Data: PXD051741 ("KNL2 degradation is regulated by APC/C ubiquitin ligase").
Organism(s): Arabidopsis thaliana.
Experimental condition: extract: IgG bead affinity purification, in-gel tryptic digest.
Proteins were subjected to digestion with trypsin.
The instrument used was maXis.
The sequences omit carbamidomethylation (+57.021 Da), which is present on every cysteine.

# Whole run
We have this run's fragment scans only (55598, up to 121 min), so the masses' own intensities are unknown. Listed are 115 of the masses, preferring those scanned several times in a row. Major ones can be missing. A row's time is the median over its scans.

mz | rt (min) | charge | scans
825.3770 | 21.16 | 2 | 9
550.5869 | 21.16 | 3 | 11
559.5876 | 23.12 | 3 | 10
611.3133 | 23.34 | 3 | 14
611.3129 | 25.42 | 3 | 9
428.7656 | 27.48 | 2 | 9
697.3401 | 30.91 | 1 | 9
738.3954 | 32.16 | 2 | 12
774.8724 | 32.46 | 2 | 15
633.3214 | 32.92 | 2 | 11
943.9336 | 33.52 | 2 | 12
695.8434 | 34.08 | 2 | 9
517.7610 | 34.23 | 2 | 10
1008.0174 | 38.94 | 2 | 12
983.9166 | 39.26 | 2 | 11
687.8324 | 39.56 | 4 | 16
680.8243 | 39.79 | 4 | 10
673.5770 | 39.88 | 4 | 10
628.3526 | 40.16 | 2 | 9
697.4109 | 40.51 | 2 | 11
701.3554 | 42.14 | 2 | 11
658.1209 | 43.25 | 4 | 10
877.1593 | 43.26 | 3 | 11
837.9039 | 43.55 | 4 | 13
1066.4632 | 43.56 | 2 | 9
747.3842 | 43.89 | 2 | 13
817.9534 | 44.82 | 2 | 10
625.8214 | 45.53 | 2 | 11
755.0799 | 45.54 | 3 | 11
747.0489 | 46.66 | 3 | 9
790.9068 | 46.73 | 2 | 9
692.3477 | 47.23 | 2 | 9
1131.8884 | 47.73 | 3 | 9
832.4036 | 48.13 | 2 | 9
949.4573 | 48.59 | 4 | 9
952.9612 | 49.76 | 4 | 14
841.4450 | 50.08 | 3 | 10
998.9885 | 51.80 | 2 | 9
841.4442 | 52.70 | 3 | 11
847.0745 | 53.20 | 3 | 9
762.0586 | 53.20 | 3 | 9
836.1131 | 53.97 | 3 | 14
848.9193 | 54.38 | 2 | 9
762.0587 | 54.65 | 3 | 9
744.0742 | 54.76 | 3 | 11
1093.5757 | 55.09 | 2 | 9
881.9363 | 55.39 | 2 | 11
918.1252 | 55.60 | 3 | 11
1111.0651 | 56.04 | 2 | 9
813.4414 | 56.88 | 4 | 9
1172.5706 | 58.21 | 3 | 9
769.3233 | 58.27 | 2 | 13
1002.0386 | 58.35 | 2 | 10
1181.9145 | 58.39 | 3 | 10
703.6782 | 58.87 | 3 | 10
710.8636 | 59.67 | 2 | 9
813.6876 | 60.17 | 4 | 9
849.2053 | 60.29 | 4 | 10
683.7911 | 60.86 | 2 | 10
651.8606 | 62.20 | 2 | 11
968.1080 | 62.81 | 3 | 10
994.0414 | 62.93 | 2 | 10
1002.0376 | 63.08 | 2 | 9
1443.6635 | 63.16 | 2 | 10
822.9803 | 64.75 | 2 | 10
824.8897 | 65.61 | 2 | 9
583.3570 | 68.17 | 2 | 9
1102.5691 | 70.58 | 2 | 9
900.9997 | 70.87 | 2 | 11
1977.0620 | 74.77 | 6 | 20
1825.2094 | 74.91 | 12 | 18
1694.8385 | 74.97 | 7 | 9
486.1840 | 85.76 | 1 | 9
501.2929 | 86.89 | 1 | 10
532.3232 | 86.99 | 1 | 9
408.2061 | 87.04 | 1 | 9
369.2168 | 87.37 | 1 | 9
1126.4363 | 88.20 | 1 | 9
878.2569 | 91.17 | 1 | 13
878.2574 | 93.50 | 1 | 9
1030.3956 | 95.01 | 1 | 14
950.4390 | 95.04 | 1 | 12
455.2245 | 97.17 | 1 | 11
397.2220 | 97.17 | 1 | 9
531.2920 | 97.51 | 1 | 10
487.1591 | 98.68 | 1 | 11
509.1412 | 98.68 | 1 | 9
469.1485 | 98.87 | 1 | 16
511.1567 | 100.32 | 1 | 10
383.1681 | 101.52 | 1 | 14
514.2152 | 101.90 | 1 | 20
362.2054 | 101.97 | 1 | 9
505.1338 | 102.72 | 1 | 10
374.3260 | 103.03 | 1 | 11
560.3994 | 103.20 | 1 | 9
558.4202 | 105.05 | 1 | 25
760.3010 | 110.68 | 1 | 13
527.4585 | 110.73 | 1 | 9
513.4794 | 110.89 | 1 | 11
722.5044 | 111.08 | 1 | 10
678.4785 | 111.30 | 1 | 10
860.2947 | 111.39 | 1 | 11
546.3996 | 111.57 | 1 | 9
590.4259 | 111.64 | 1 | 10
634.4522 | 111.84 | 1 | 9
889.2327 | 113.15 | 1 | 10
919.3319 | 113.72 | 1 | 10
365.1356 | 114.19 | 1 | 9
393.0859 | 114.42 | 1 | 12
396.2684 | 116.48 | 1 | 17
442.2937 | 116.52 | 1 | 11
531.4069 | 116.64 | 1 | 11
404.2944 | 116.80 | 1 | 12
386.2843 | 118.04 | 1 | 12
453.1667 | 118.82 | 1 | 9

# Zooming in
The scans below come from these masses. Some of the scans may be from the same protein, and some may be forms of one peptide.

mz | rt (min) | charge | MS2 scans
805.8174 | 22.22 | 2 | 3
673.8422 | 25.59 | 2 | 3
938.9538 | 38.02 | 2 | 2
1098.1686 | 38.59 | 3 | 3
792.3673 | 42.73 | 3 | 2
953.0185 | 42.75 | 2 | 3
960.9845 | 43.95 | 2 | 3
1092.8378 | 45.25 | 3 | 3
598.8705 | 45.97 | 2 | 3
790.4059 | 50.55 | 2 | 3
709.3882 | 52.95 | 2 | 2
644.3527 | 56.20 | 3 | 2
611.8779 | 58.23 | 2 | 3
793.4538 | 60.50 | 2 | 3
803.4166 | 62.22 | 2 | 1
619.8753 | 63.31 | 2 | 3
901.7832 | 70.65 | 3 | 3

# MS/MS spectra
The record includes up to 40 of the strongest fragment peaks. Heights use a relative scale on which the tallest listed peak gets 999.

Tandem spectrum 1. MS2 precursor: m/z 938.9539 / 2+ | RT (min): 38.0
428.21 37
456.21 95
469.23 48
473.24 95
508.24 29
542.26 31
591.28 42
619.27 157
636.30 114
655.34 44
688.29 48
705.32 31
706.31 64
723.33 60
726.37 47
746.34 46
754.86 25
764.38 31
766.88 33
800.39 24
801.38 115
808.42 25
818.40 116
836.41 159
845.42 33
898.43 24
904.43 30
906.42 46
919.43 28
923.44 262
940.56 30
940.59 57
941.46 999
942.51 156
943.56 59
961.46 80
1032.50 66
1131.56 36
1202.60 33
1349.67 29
Top hit: NPSSAAFAVAGAATAGEEQK
Estimated probability: 90%
Fragment assignments:
| m/z | ion |
|---|---|
| 961.46 | y10 |
| 1032.50 | y11 |
| 746.34 | b8 |
| 1131.56 | y12 |
| 845.42 | b9 |
| 1202.60 | y13 |
| 904.43 | y9 |
| 508.24 | y11-NH3++ |
| 1349.67 | y14 |

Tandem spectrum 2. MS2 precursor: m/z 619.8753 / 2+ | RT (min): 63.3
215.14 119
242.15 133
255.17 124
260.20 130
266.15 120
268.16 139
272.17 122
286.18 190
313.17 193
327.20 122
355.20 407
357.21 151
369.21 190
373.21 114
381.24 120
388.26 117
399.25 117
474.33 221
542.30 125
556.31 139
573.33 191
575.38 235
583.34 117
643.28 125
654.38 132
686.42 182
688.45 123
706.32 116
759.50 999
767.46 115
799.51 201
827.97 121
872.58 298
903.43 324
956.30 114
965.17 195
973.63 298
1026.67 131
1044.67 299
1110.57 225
Top hit: (ac)-IGVQIIQNALK
Estimated probability: 30%
Alternative assignments: none of these (70%)
Fragment assignments:
| m/z | ion |
|---|---|
| 799.51 | y7 |
| 573.33 | y5 |
| 686.42 | y6 |
| 556.31 | y5-NH3 |
| 260.20 | y2 |

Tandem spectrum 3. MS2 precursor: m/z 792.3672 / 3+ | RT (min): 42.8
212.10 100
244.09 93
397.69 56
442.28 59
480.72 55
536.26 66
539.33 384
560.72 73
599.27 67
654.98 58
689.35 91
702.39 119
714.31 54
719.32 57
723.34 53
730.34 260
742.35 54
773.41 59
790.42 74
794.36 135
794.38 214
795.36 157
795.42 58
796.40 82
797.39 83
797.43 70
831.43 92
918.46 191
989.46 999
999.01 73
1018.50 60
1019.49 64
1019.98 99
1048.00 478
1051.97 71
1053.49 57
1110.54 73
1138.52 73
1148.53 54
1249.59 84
Top hit: ADPNPASDVEDKFEESAPEVTK
Estimated probability: 60%
Alternative assignments: none of these (40%)
Fragment assignments:
| m/z | ion |
|---|---|
| 989.46 | y9 |
| 730.34 | y20+++ |

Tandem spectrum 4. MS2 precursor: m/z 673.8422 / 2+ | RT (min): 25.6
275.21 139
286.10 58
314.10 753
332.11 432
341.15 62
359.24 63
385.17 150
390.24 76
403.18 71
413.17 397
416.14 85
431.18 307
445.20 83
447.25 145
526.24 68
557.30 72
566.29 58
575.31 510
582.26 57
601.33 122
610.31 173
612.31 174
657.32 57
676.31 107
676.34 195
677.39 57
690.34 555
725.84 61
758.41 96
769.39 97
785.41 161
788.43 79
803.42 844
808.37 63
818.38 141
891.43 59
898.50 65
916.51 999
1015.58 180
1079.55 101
Top hit: DDTVILDGAGDKK
Estimated probability: 99%
Fragment assignments:
| m/z | ion |
|---|---|
| 916.51 | y9 |
| 803.42 | y8 |
| 314.10 | b3-H2O |
| 690.34 | y7 |
| 575.31 | y6 |
| 332.11 | b3 |
| 413.17 | b4-H2O |
| 431.18 | b4 |
| 1015.58 | y10 |
| 785.41 | y8-H2O |
| 447.25 | y4 |
| 275.21 | y2 |
| 390.24 | y3 |
| 557.30 | y6-H2O |
| 403.18 | a4 |
| 526.24 | b5-H2O |
| 898.50 | y9-H2O |

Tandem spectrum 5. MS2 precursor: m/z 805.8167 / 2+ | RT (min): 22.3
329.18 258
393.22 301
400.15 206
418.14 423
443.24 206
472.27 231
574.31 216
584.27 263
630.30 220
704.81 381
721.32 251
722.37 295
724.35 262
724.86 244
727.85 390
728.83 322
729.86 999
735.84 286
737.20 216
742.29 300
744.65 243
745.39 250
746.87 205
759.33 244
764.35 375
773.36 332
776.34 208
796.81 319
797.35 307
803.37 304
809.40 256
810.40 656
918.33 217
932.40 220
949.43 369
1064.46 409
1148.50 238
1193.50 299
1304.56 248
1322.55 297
Top hit: CQEEDVEMNEEAK
Estimated probability: 90%
Fragment assignments:
| m/z | ion |
|---|---|
| 418.14 | b3 |
| 1064.46 | y9 |
| 949.43 | y8 |
| 796.81 | precursor-H2O++ |
| 1193.50 | y10 |
| 1322.55 | y11 |
| 329.18 | y3-H2O |
| 721.32 | y6 |
| 932.40 | y8-NH3 |

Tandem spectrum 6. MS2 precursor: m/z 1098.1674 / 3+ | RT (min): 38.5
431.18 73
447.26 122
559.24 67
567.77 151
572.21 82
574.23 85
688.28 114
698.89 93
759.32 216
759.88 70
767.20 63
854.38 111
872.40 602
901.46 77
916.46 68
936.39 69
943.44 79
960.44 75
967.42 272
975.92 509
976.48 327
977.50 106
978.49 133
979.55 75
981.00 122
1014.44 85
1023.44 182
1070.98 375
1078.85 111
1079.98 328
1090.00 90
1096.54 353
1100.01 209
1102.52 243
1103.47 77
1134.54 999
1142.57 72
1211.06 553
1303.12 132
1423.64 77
Top hit: SDVEQEALPSETNKDDEGTLPSM(ox)ENLSVNK
Estimated probability: 90%
Fragment assignments:
| m/z | ion |
|---|---|
| 1134.54 | y10 |
| 872.40 | b8 |
| 1211.06 | y22++ |
| 1070.98 | b20-H2O++ |
| 1079.98 | b20++ |
| 759.32 | b7 |
| 1023.44 | b19++ |
| 567.77 | y10++ |
| 1303.12 | y24++ |
| 447.26 | y4 |
| 688.28 | b6 |
| 1014.44 | b19-H2O++ |
| 1423.64 | b26++ |
| 431.18 | b4 |
| 559.24 | b5 |

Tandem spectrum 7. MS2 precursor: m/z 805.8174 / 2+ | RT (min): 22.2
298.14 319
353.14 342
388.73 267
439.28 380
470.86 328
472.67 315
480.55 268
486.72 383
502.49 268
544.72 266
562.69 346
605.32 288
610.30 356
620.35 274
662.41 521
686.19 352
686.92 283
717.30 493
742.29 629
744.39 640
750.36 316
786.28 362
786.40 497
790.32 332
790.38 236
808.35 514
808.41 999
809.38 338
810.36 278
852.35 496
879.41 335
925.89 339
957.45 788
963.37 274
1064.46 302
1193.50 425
Top hit: CQEEDVEMNEEAK
Estimated probability: 60%
Alternative assignments: none of these (40%)
Fragment assignments:
| m/z | ion |
|---|---|
| 717.30 | y12-NH3++ |
| 1193.50 | y10 |
| 1064.46 | y9 |

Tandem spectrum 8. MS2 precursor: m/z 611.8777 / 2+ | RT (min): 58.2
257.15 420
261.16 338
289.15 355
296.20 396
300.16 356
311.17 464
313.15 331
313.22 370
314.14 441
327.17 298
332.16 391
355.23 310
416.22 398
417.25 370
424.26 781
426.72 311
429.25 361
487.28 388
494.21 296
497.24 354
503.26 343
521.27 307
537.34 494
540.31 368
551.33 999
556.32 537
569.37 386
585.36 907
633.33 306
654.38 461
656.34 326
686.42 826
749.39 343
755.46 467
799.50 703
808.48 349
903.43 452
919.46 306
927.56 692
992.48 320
Top hit: (+26)-IGVQIIQNALK
Estimated probability: 40%
Alternative assignments: none of these (60%)
Fragment assignments:
| m/z | ion |
|---|---|
| 686.42 | y6 |
| 424.26 | b4 |
| 799.50 | y7 |
| 927.56 | y8 |
| 537.34 | b5 |
| 314.14 | internal QNA |
| 296.20 | b3 |
| 313.22 | y3-H2O |
| 355.23 | internal QII |

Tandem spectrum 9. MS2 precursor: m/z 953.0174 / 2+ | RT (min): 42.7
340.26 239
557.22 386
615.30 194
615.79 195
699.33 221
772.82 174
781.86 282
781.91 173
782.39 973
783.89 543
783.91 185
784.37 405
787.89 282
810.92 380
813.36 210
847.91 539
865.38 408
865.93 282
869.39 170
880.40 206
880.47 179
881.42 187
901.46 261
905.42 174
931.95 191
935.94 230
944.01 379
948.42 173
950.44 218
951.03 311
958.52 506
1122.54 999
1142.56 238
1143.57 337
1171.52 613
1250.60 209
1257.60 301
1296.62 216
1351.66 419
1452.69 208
Top hit: LLIITTQPYTDDDIRK
Estimated probability: 90%
Fragment assignments:
| m/z | ion |
|---|---|
| 1122.54 | y9 |
| 944.01 | precursor-H2O++ |
| 340.26 | b3 |
| 1250.60 | y10 |
| 1452.69 | y12 |

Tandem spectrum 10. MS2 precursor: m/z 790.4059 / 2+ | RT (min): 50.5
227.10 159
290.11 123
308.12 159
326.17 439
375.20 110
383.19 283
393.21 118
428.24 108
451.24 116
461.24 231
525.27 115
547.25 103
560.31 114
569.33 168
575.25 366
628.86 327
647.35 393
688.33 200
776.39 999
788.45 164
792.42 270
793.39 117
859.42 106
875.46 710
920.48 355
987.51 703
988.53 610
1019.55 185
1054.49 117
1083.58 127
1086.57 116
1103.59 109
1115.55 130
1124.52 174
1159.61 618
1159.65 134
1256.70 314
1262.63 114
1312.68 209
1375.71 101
Top hit: YGSLGNLVESVASQR
Estimated probability: 99%
Fragment assignments:
| m/z | ion |
|---|---|
| 776.39 | y7 |
| 875.46 | y8 |
| 1159.61 | y11 |
| 988.53 | y9 |
| 647.35 | y6 |
| 575.25 | b6-NH3 |
| 461.24 | y4 |
| 688.33 | b7-NH3 |
| 308.12 | b3 |
| 290.11 | b3-H2O |
| 560.31 | y5 |

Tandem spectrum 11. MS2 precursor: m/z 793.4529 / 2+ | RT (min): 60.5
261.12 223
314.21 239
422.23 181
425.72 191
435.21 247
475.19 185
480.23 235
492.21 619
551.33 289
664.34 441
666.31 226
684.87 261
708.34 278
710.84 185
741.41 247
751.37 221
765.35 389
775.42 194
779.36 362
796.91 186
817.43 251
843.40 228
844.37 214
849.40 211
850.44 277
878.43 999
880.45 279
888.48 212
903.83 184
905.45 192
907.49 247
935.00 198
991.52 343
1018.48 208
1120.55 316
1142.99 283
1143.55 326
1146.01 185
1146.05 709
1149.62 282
Top hit: unidentified

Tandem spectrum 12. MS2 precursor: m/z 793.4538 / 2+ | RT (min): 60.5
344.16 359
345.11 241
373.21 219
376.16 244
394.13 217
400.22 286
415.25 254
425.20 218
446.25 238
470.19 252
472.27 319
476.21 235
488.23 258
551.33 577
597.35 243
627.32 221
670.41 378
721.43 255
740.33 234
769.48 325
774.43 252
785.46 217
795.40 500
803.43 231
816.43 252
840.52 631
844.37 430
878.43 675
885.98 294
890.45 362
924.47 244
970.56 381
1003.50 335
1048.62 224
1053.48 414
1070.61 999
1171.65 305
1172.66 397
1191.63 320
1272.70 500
Top hit: SLLTTTEAVVVDLPK
Estimated probability: 99%
Fragment assignments:
| m/z | ion |
|---|---|
| 1070.61 | y10 |
| 840.52 | y8 |
| 1272.70 | y12 |
| 1172.66 | y11 isotope |
| 670.41 | y6 |
| 769.48 | y7 |
| 472.27 | y4 |
| 1171.65 | y11 |

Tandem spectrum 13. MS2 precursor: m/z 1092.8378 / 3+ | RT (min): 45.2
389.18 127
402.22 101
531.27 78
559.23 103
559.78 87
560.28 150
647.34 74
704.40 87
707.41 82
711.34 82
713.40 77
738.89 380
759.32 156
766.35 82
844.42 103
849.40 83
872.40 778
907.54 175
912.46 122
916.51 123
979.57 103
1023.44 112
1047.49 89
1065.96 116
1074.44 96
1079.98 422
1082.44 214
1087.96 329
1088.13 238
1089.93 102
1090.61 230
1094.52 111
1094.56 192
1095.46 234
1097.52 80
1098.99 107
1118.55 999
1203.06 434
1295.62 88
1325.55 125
Against scan 6, this peptide measures about 15.99 Da lighter. Recurring here: that scan's b5, b7, b8, b19++ and b20++. Moved by the same mass, divided by the ion's charge: that scan's y10 to 1118.55, y10++ to 559.78, y22++ to 1203.06.
Top hit: SDVEQEALPSETNKDDEGTLPSMENLSVNK
Estimated probability: 60%
Alternative assignments: none of these (40%)
Fragment assignments:
| m/z | ion |
|---|---|
| 1118.55 | y10 |
| 872.40 | b8 |
| 1203.06 | y22++ |
| 1079.98 | b20++ |
| 759.32 | b7 |
| 1023.44 | b19++ |
| 559.23 | b5 |
| 402.22 | y7++ |
| 559.78 | y10++ |

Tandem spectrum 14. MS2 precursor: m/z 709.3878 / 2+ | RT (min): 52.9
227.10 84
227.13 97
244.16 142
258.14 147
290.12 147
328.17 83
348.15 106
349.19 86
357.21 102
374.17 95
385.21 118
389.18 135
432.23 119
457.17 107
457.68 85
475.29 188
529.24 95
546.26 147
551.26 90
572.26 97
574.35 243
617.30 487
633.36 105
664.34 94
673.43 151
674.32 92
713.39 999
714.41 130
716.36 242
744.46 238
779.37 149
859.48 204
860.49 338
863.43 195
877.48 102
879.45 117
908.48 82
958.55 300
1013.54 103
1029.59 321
Top hit: GISMAVDAVVTNLK
Estimated probability: 99%
Fragment assignments:
| m/z | ion |
|---|---|
| 1029.59 | y10 |
| 958.55 | y9 |
| 574.35 | y5 |
| 744.46 | y7 |
| 859.48 | y8 |
| 475.29 | y4 |
| 673.43 | y6 |
| 290.12 | internal SMA |
| 258.14 | b3 |
| 389.18 | b4 |
| 385.21 | internal VDAV |
| 357.21 | y3-NH3 |
| 674.32 | b7 |
Further peaks fit a co-eluting peptide: IKDYLLMEEEFVANQER/3 at m/z 709.68, with y4 546.26, y5 617.30, b5 633.36, y6 716.36, y7 863.43, b7 877.48

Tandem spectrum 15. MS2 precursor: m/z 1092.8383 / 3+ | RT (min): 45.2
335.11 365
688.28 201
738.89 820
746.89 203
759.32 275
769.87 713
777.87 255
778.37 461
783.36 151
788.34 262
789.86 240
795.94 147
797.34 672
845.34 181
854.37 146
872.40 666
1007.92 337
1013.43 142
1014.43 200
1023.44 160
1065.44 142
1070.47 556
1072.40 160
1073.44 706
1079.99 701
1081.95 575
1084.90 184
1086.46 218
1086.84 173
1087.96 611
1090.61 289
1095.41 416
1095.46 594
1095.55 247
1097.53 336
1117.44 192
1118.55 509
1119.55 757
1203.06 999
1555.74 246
Against scan 6, the neutral mass is about 15.99 Da lighter. Recurring here: scan 6's b6, b7, b8, b19++ and b20++. Moved by the same mass, divided by the ion's charge: scan 6's y10 to 1118.55, y22++ to 1203.06.
Top hit: SDVEQEALPSETNKDDEGTLPSMENLSVNK
Estimated probability: 60%
Alternative assignments: none of these (40%)
Fragment assignments:
| m/z | ion |
|---|---|
| 1203.06 | y22++ |
| 1079.99 | b20++ |
| 872.40 | b8 |
| 1118.55 | y10 |
| 759.32 | b7 |
| 688.28 | b6 |
| 1014.43 | b19-H2O++ |
| 1086.84 | precursor-H2O+++ |
| 1023.44 | b19++ |

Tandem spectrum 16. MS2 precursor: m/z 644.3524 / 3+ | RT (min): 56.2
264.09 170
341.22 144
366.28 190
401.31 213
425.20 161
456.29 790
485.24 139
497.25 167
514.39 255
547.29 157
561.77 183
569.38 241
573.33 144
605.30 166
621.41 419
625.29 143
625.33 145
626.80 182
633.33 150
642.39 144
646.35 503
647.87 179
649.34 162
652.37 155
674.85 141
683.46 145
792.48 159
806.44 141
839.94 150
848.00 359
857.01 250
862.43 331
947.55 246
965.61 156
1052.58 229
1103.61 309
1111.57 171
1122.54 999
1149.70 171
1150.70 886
Top hit: (+26)-LLIITTQPYTDDDIRK
Estimated probability: 40%
Alternative assignments: none of these (60%)
Fragment assignments:
| m/z | ion |
|---|---|
| 1122.54 | y9 |
| 646.35 | y5 |
| 862.43 | y7 |
| 366.28 | b3 |
| 561.77 | y9++ |
| 839.94 | y14++ |

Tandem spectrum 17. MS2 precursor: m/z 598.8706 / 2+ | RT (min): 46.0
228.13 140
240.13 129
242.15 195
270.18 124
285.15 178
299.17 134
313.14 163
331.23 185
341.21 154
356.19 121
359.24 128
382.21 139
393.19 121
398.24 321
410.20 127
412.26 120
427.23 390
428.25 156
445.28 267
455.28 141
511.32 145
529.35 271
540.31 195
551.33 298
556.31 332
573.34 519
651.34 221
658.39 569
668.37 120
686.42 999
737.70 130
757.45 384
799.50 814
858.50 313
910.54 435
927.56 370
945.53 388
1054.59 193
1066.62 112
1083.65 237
Top hit: IGVQIIQNALK
Estimated probability: 99%
Fragment assignments:
| m/z | ion |
|---|---|
| 686.42 | y6 |
| 799.50 | y7 |
| 573.34 | y5 |
| 910.54 | y8-NH3 |
| 427.23 | internal IQNA |
| 927.56 | y8 |
| 556.31 | y5-NH3 |
| 398.24 | b4 |
| 445.28 | y4 |
| 1083.65 | y10 |
| 242.15 | internal QI |
| 331.23 | y3 |
| 285.15 | internal GVQ |
| 428.25 | y4-NH3 |
| 511.32 | b5 |
| 228.13 | internal VQ |
| 299.17 | internal NAL |
| 270.18 | b3 |
| 356.19 | internal IQN |
| 1066.62 | y10-NH3 |

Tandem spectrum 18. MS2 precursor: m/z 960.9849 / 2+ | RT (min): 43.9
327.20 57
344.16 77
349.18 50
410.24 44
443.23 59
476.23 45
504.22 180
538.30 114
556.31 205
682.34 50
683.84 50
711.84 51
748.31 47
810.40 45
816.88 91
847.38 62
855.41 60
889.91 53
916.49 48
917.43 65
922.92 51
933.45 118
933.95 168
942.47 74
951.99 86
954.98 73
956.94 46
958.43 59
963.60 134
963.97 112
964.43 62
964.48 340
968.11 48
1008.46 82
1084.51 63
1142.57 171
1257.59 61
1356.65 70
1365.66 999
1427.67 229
Top hit: IVNTQPFISDDASLASSR
Estimated probability: 60%
Alternative assignments: none of these (40%)
Fragment assignments:
| m/z | ion |
|---|---|
| 1365.66 | y13 |
| 556.31 | b5 |
| 538.30 | b5-H2O |
| 1008.46 | y10 |
| 344.16 | internal NTQ |
| 443.23 | internal VNTQ |
| 327.20 | b3 |
| 349.18 | y3 |
| 410.24 | b4-H2O |

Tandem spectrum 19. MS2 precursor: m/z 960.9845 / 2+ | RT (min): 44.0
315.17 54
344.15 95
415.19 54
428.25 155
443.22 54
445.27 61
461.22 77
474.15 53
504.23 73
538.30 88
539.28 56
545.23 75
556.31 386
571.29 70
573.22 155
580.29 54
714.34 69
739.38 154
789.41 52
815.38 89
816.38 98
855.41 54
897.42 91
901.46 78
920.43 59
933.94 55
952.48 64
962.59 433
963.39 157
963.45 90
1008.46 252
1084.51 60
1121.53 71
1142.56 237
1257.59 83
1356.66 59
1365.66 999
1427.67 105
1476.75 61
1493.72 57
Top hit: IVNTQPFISDDASLASSR
Estimated probability: 90%
Fragment assignments:
| m/z | ion |
|---|---|
| 1365.66 | y13 |
| 556.31 | b5 |
| 1008.46 | y10 |
| 428.25 | b4 |
| 344.15 | internal NTQ |
| 538.30 | b5-H2O |
| 461.22 | y9++ |
| 952.48 | precursor-NH3++ |
| 1493.72 | y14 |
| 539.28 | b5-NH3 |
| 443.22 | internal VNTQ |
| 315.17 | internal VNT |

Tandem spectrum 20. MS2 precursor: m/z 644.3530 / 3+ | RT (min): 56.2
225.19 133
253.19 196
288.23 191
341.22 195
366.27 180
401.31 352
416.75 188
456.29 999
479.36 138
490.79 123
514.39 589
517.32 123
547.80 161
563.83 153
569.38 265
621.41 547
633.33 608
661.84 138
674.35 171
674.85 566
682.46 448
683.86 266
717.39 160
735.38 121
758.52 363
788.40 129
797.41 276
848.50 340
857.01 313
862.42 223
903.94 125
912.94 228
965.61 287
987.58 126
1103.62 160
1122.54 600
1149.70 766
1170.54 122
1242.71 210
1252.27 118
Top hit: (+26)-LLIITTQPYTDDDIRK
Estimated probability: 40%
Alternative assignments: none of these (60%)
Fragment assignments:
| m/z | ion |
|---|---|
| 1122.54 | y9 |
| 862.42 | y7 |
| 253.19 | b2 |
| 366.27 | b3 |
| 479.36 | b4 |
| 225.19 | a2 |

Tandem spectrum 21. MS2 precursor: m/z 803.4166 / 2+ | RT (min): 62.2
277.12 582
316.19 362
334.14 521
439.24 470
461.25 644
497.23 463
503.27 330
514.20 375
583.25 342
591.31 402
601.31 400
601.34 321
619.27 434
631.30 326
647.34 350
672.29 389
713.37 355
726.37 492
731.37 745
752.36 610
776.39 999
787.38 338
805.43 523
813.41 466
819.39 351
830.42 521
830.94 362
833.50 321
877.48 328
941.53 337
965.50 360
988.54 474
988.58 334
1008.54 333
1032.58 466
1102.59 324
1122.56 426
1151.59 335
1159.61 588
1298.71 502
Against scan 10, the neutral mass is about 26.02 Da heavier. Shared peaks include that scan's y4, y6, y7, y9 and y11. Shifted by that mass: that scan's b3 to 334.14.
Top hit: (+26)-YGSLGNLVESVASQR
Estimated probability: 80%
Alternative assignments: none of these (20%)
Fragment assignments:
| m/z | ion |
|---|---|
| 776.39 | y7 |
| 731.37 | b7 |
| 461.25 | y4 |
| 1159.61 | y11 |
| 334.14 | b3 |
| 988.54 | y9 |
| 813.41 | b8-NH3 |
| 713.37 | b7-H2O |
| 647.34 | y6 |
| 1102.59 | y10 |

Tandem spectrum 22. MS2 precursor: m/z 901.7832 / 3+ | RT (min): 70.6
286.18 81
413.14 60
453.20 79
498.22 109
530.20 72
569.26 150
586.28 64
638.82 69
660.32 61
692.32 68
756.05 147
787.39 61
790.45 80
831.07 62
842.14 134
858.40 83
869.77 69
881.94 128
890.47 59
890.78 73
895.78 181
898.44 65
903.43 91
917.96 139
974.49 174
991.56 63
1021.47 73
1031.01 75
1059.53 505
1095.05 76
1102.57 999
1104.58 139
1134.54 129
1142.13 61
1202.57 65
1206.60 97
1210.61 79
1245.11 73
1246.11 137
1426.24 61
Top hit: TLADNAGLNAMEIIAALYTGHGSGNTK
Estimated probability: 90%
Fragment assignments:
| m/z | ion |
|---|---|
| 1059.53 | y21++ |
| 895.78 | precursor-H2O+++ |
| 974.49 | y19++ |
| 569.26 | b6-NH3 |
| 1134.54 | y11 |
| 881.94 | y17++ |
| 498.22 | b5-NH3 |
| 858.40 | y9 |
| 286.18 | b3 |
| 1095.05 | y22++ |
| 1031.01 | y20++ |
| 1245.11 | y25++ |
| 1021.47 | y10 |
| 638.82 | y13++ |
| 586.28 | b6 |

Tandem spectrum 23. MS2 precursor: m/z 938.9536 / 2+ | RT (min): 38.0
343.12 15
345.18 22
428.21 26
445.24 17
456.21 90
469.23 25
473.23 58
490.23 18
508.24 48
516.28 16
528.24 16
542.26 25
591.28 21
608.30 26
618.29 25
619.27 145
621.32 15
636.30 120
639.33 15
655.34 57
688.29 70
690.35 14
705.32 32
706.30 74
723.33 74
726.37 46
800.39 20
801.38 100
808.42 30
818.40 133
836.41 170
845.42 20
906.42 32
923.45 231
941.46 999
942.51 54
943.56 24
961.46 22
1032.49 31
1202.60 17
The same precursor as scan 1 and at about the same time. Shared peaks include that scan's b9, y10, y11 and y13.
Top hit: NPSSAAFAVAGAATAGEEQK
Estimated probability: 60%
Alternative assignments: none of these (40%)
Fragment assignments:
| m/z | ion |
|---|---|
| 508.24 | y11-NH3++ |
| 1032.49 | y11 |
| 961.46 | y10 |
| 845.42 | b9 |
| 1202.60 | y13 |
| 528.24 | b6 |

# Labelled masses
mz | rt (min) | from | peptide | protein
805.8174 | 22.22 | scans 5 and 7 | CQEEDVEMNEEAK | RuvB-like helicase (A0A7G2FL66)
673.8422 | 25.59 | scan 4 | DDTVILDGAGDKK | CPN60
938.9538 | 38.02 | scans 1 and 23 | NPSSAAFAVAGAATAGEEQK | Bystin (A0A178WJ93)
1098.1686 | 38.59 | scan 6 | SDVEQEALPSETNKDDEGTLPSM(ox)ENLSVNK | F14G9.10
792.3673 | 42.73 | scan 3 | ADPNPASDVEDKFEESAPEVTK (uncertain) | F14G9.10, if the peptide is right
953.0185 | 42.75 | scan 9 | LLIITTQPYTDDDIRK | RuvB-like helicase (A0A7G2FL66)
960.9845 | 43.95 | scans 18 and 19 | IVNTQPFISDDASLASSR | Bystin (A0A178WJ93)
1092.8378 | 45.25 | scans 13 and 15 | SDVEQEALPSETNKDDEGTLPSMENLSVNK (uncertain) | F14G9.10, if the peptide is right
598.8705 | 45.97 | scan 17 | IGVQIIQNALK | CPN60 (or a close relative)
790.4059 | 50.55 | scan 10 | YGSLGNLVESVASQR | F14G9.10
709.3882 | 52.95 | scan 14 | GISMAVDAVVTNLK | CPN60
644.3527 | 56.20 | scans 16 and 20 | (+26)-LLIITTQPYTDDDIRK (only a guess) | RuvB-like helicase (A0A7G2FL66), if the peptide is right
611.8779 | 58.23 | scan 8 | (+26)-IGVQIIQNALK (only a guess) | CPN60 (or a close relative), if the peptide is right
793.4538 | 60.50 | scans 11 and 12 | SLLTTTEAVVVDLPK | CPN60
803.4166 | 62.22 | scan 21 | (+26)-YGSLGNLVESVASQR (uncertain) | F14G9.10, if the peptide is right
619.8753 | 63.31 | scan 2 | (ac)-IGVQIIQNALK (only a guess) | CPN60 (or a close relative), if the peptide is right
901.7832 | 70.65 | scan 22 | TLADNAGLNAMEIIAALYTGHGSGNTK | CCT8

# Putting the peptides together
- Scans 1 and 19: 2 peptides of Bystin (AXX17_At1g32250, A0A178WJ93). These scans cover residues 8-25 and 69-88 of its 444 residues. Scans 18 and 23 may belong here too.
- Scans 4, 12, 14 and 17: 4 peptides of Chaperonin CPN60, mitochondrial (CPN60, P29197). These scans cover residues 149-162, 358-370, 468-478 and 543-557 of its 577 residues. 1 of the peptides could also come from a close relative. Scans 2 and 8 may belong here too.
- Scans 5 and 9: 2 peptides of RuvB-like helicase (AT9943_LOCUS23344, A0A7G2FL66). These scans cover residues 328-343 and 349-361 of its 570 residues. Scans 7, 16 and 20 may belong here too.
- Scans 6 and 10: 2 peptides of Uncharacterized protein F14G9.10 (F14G9.10, Q9C7K4). These scans cover residues 297-311 and 430-459 of its 807 residues. Scans 3, 13, 15 and 21 may belong here too.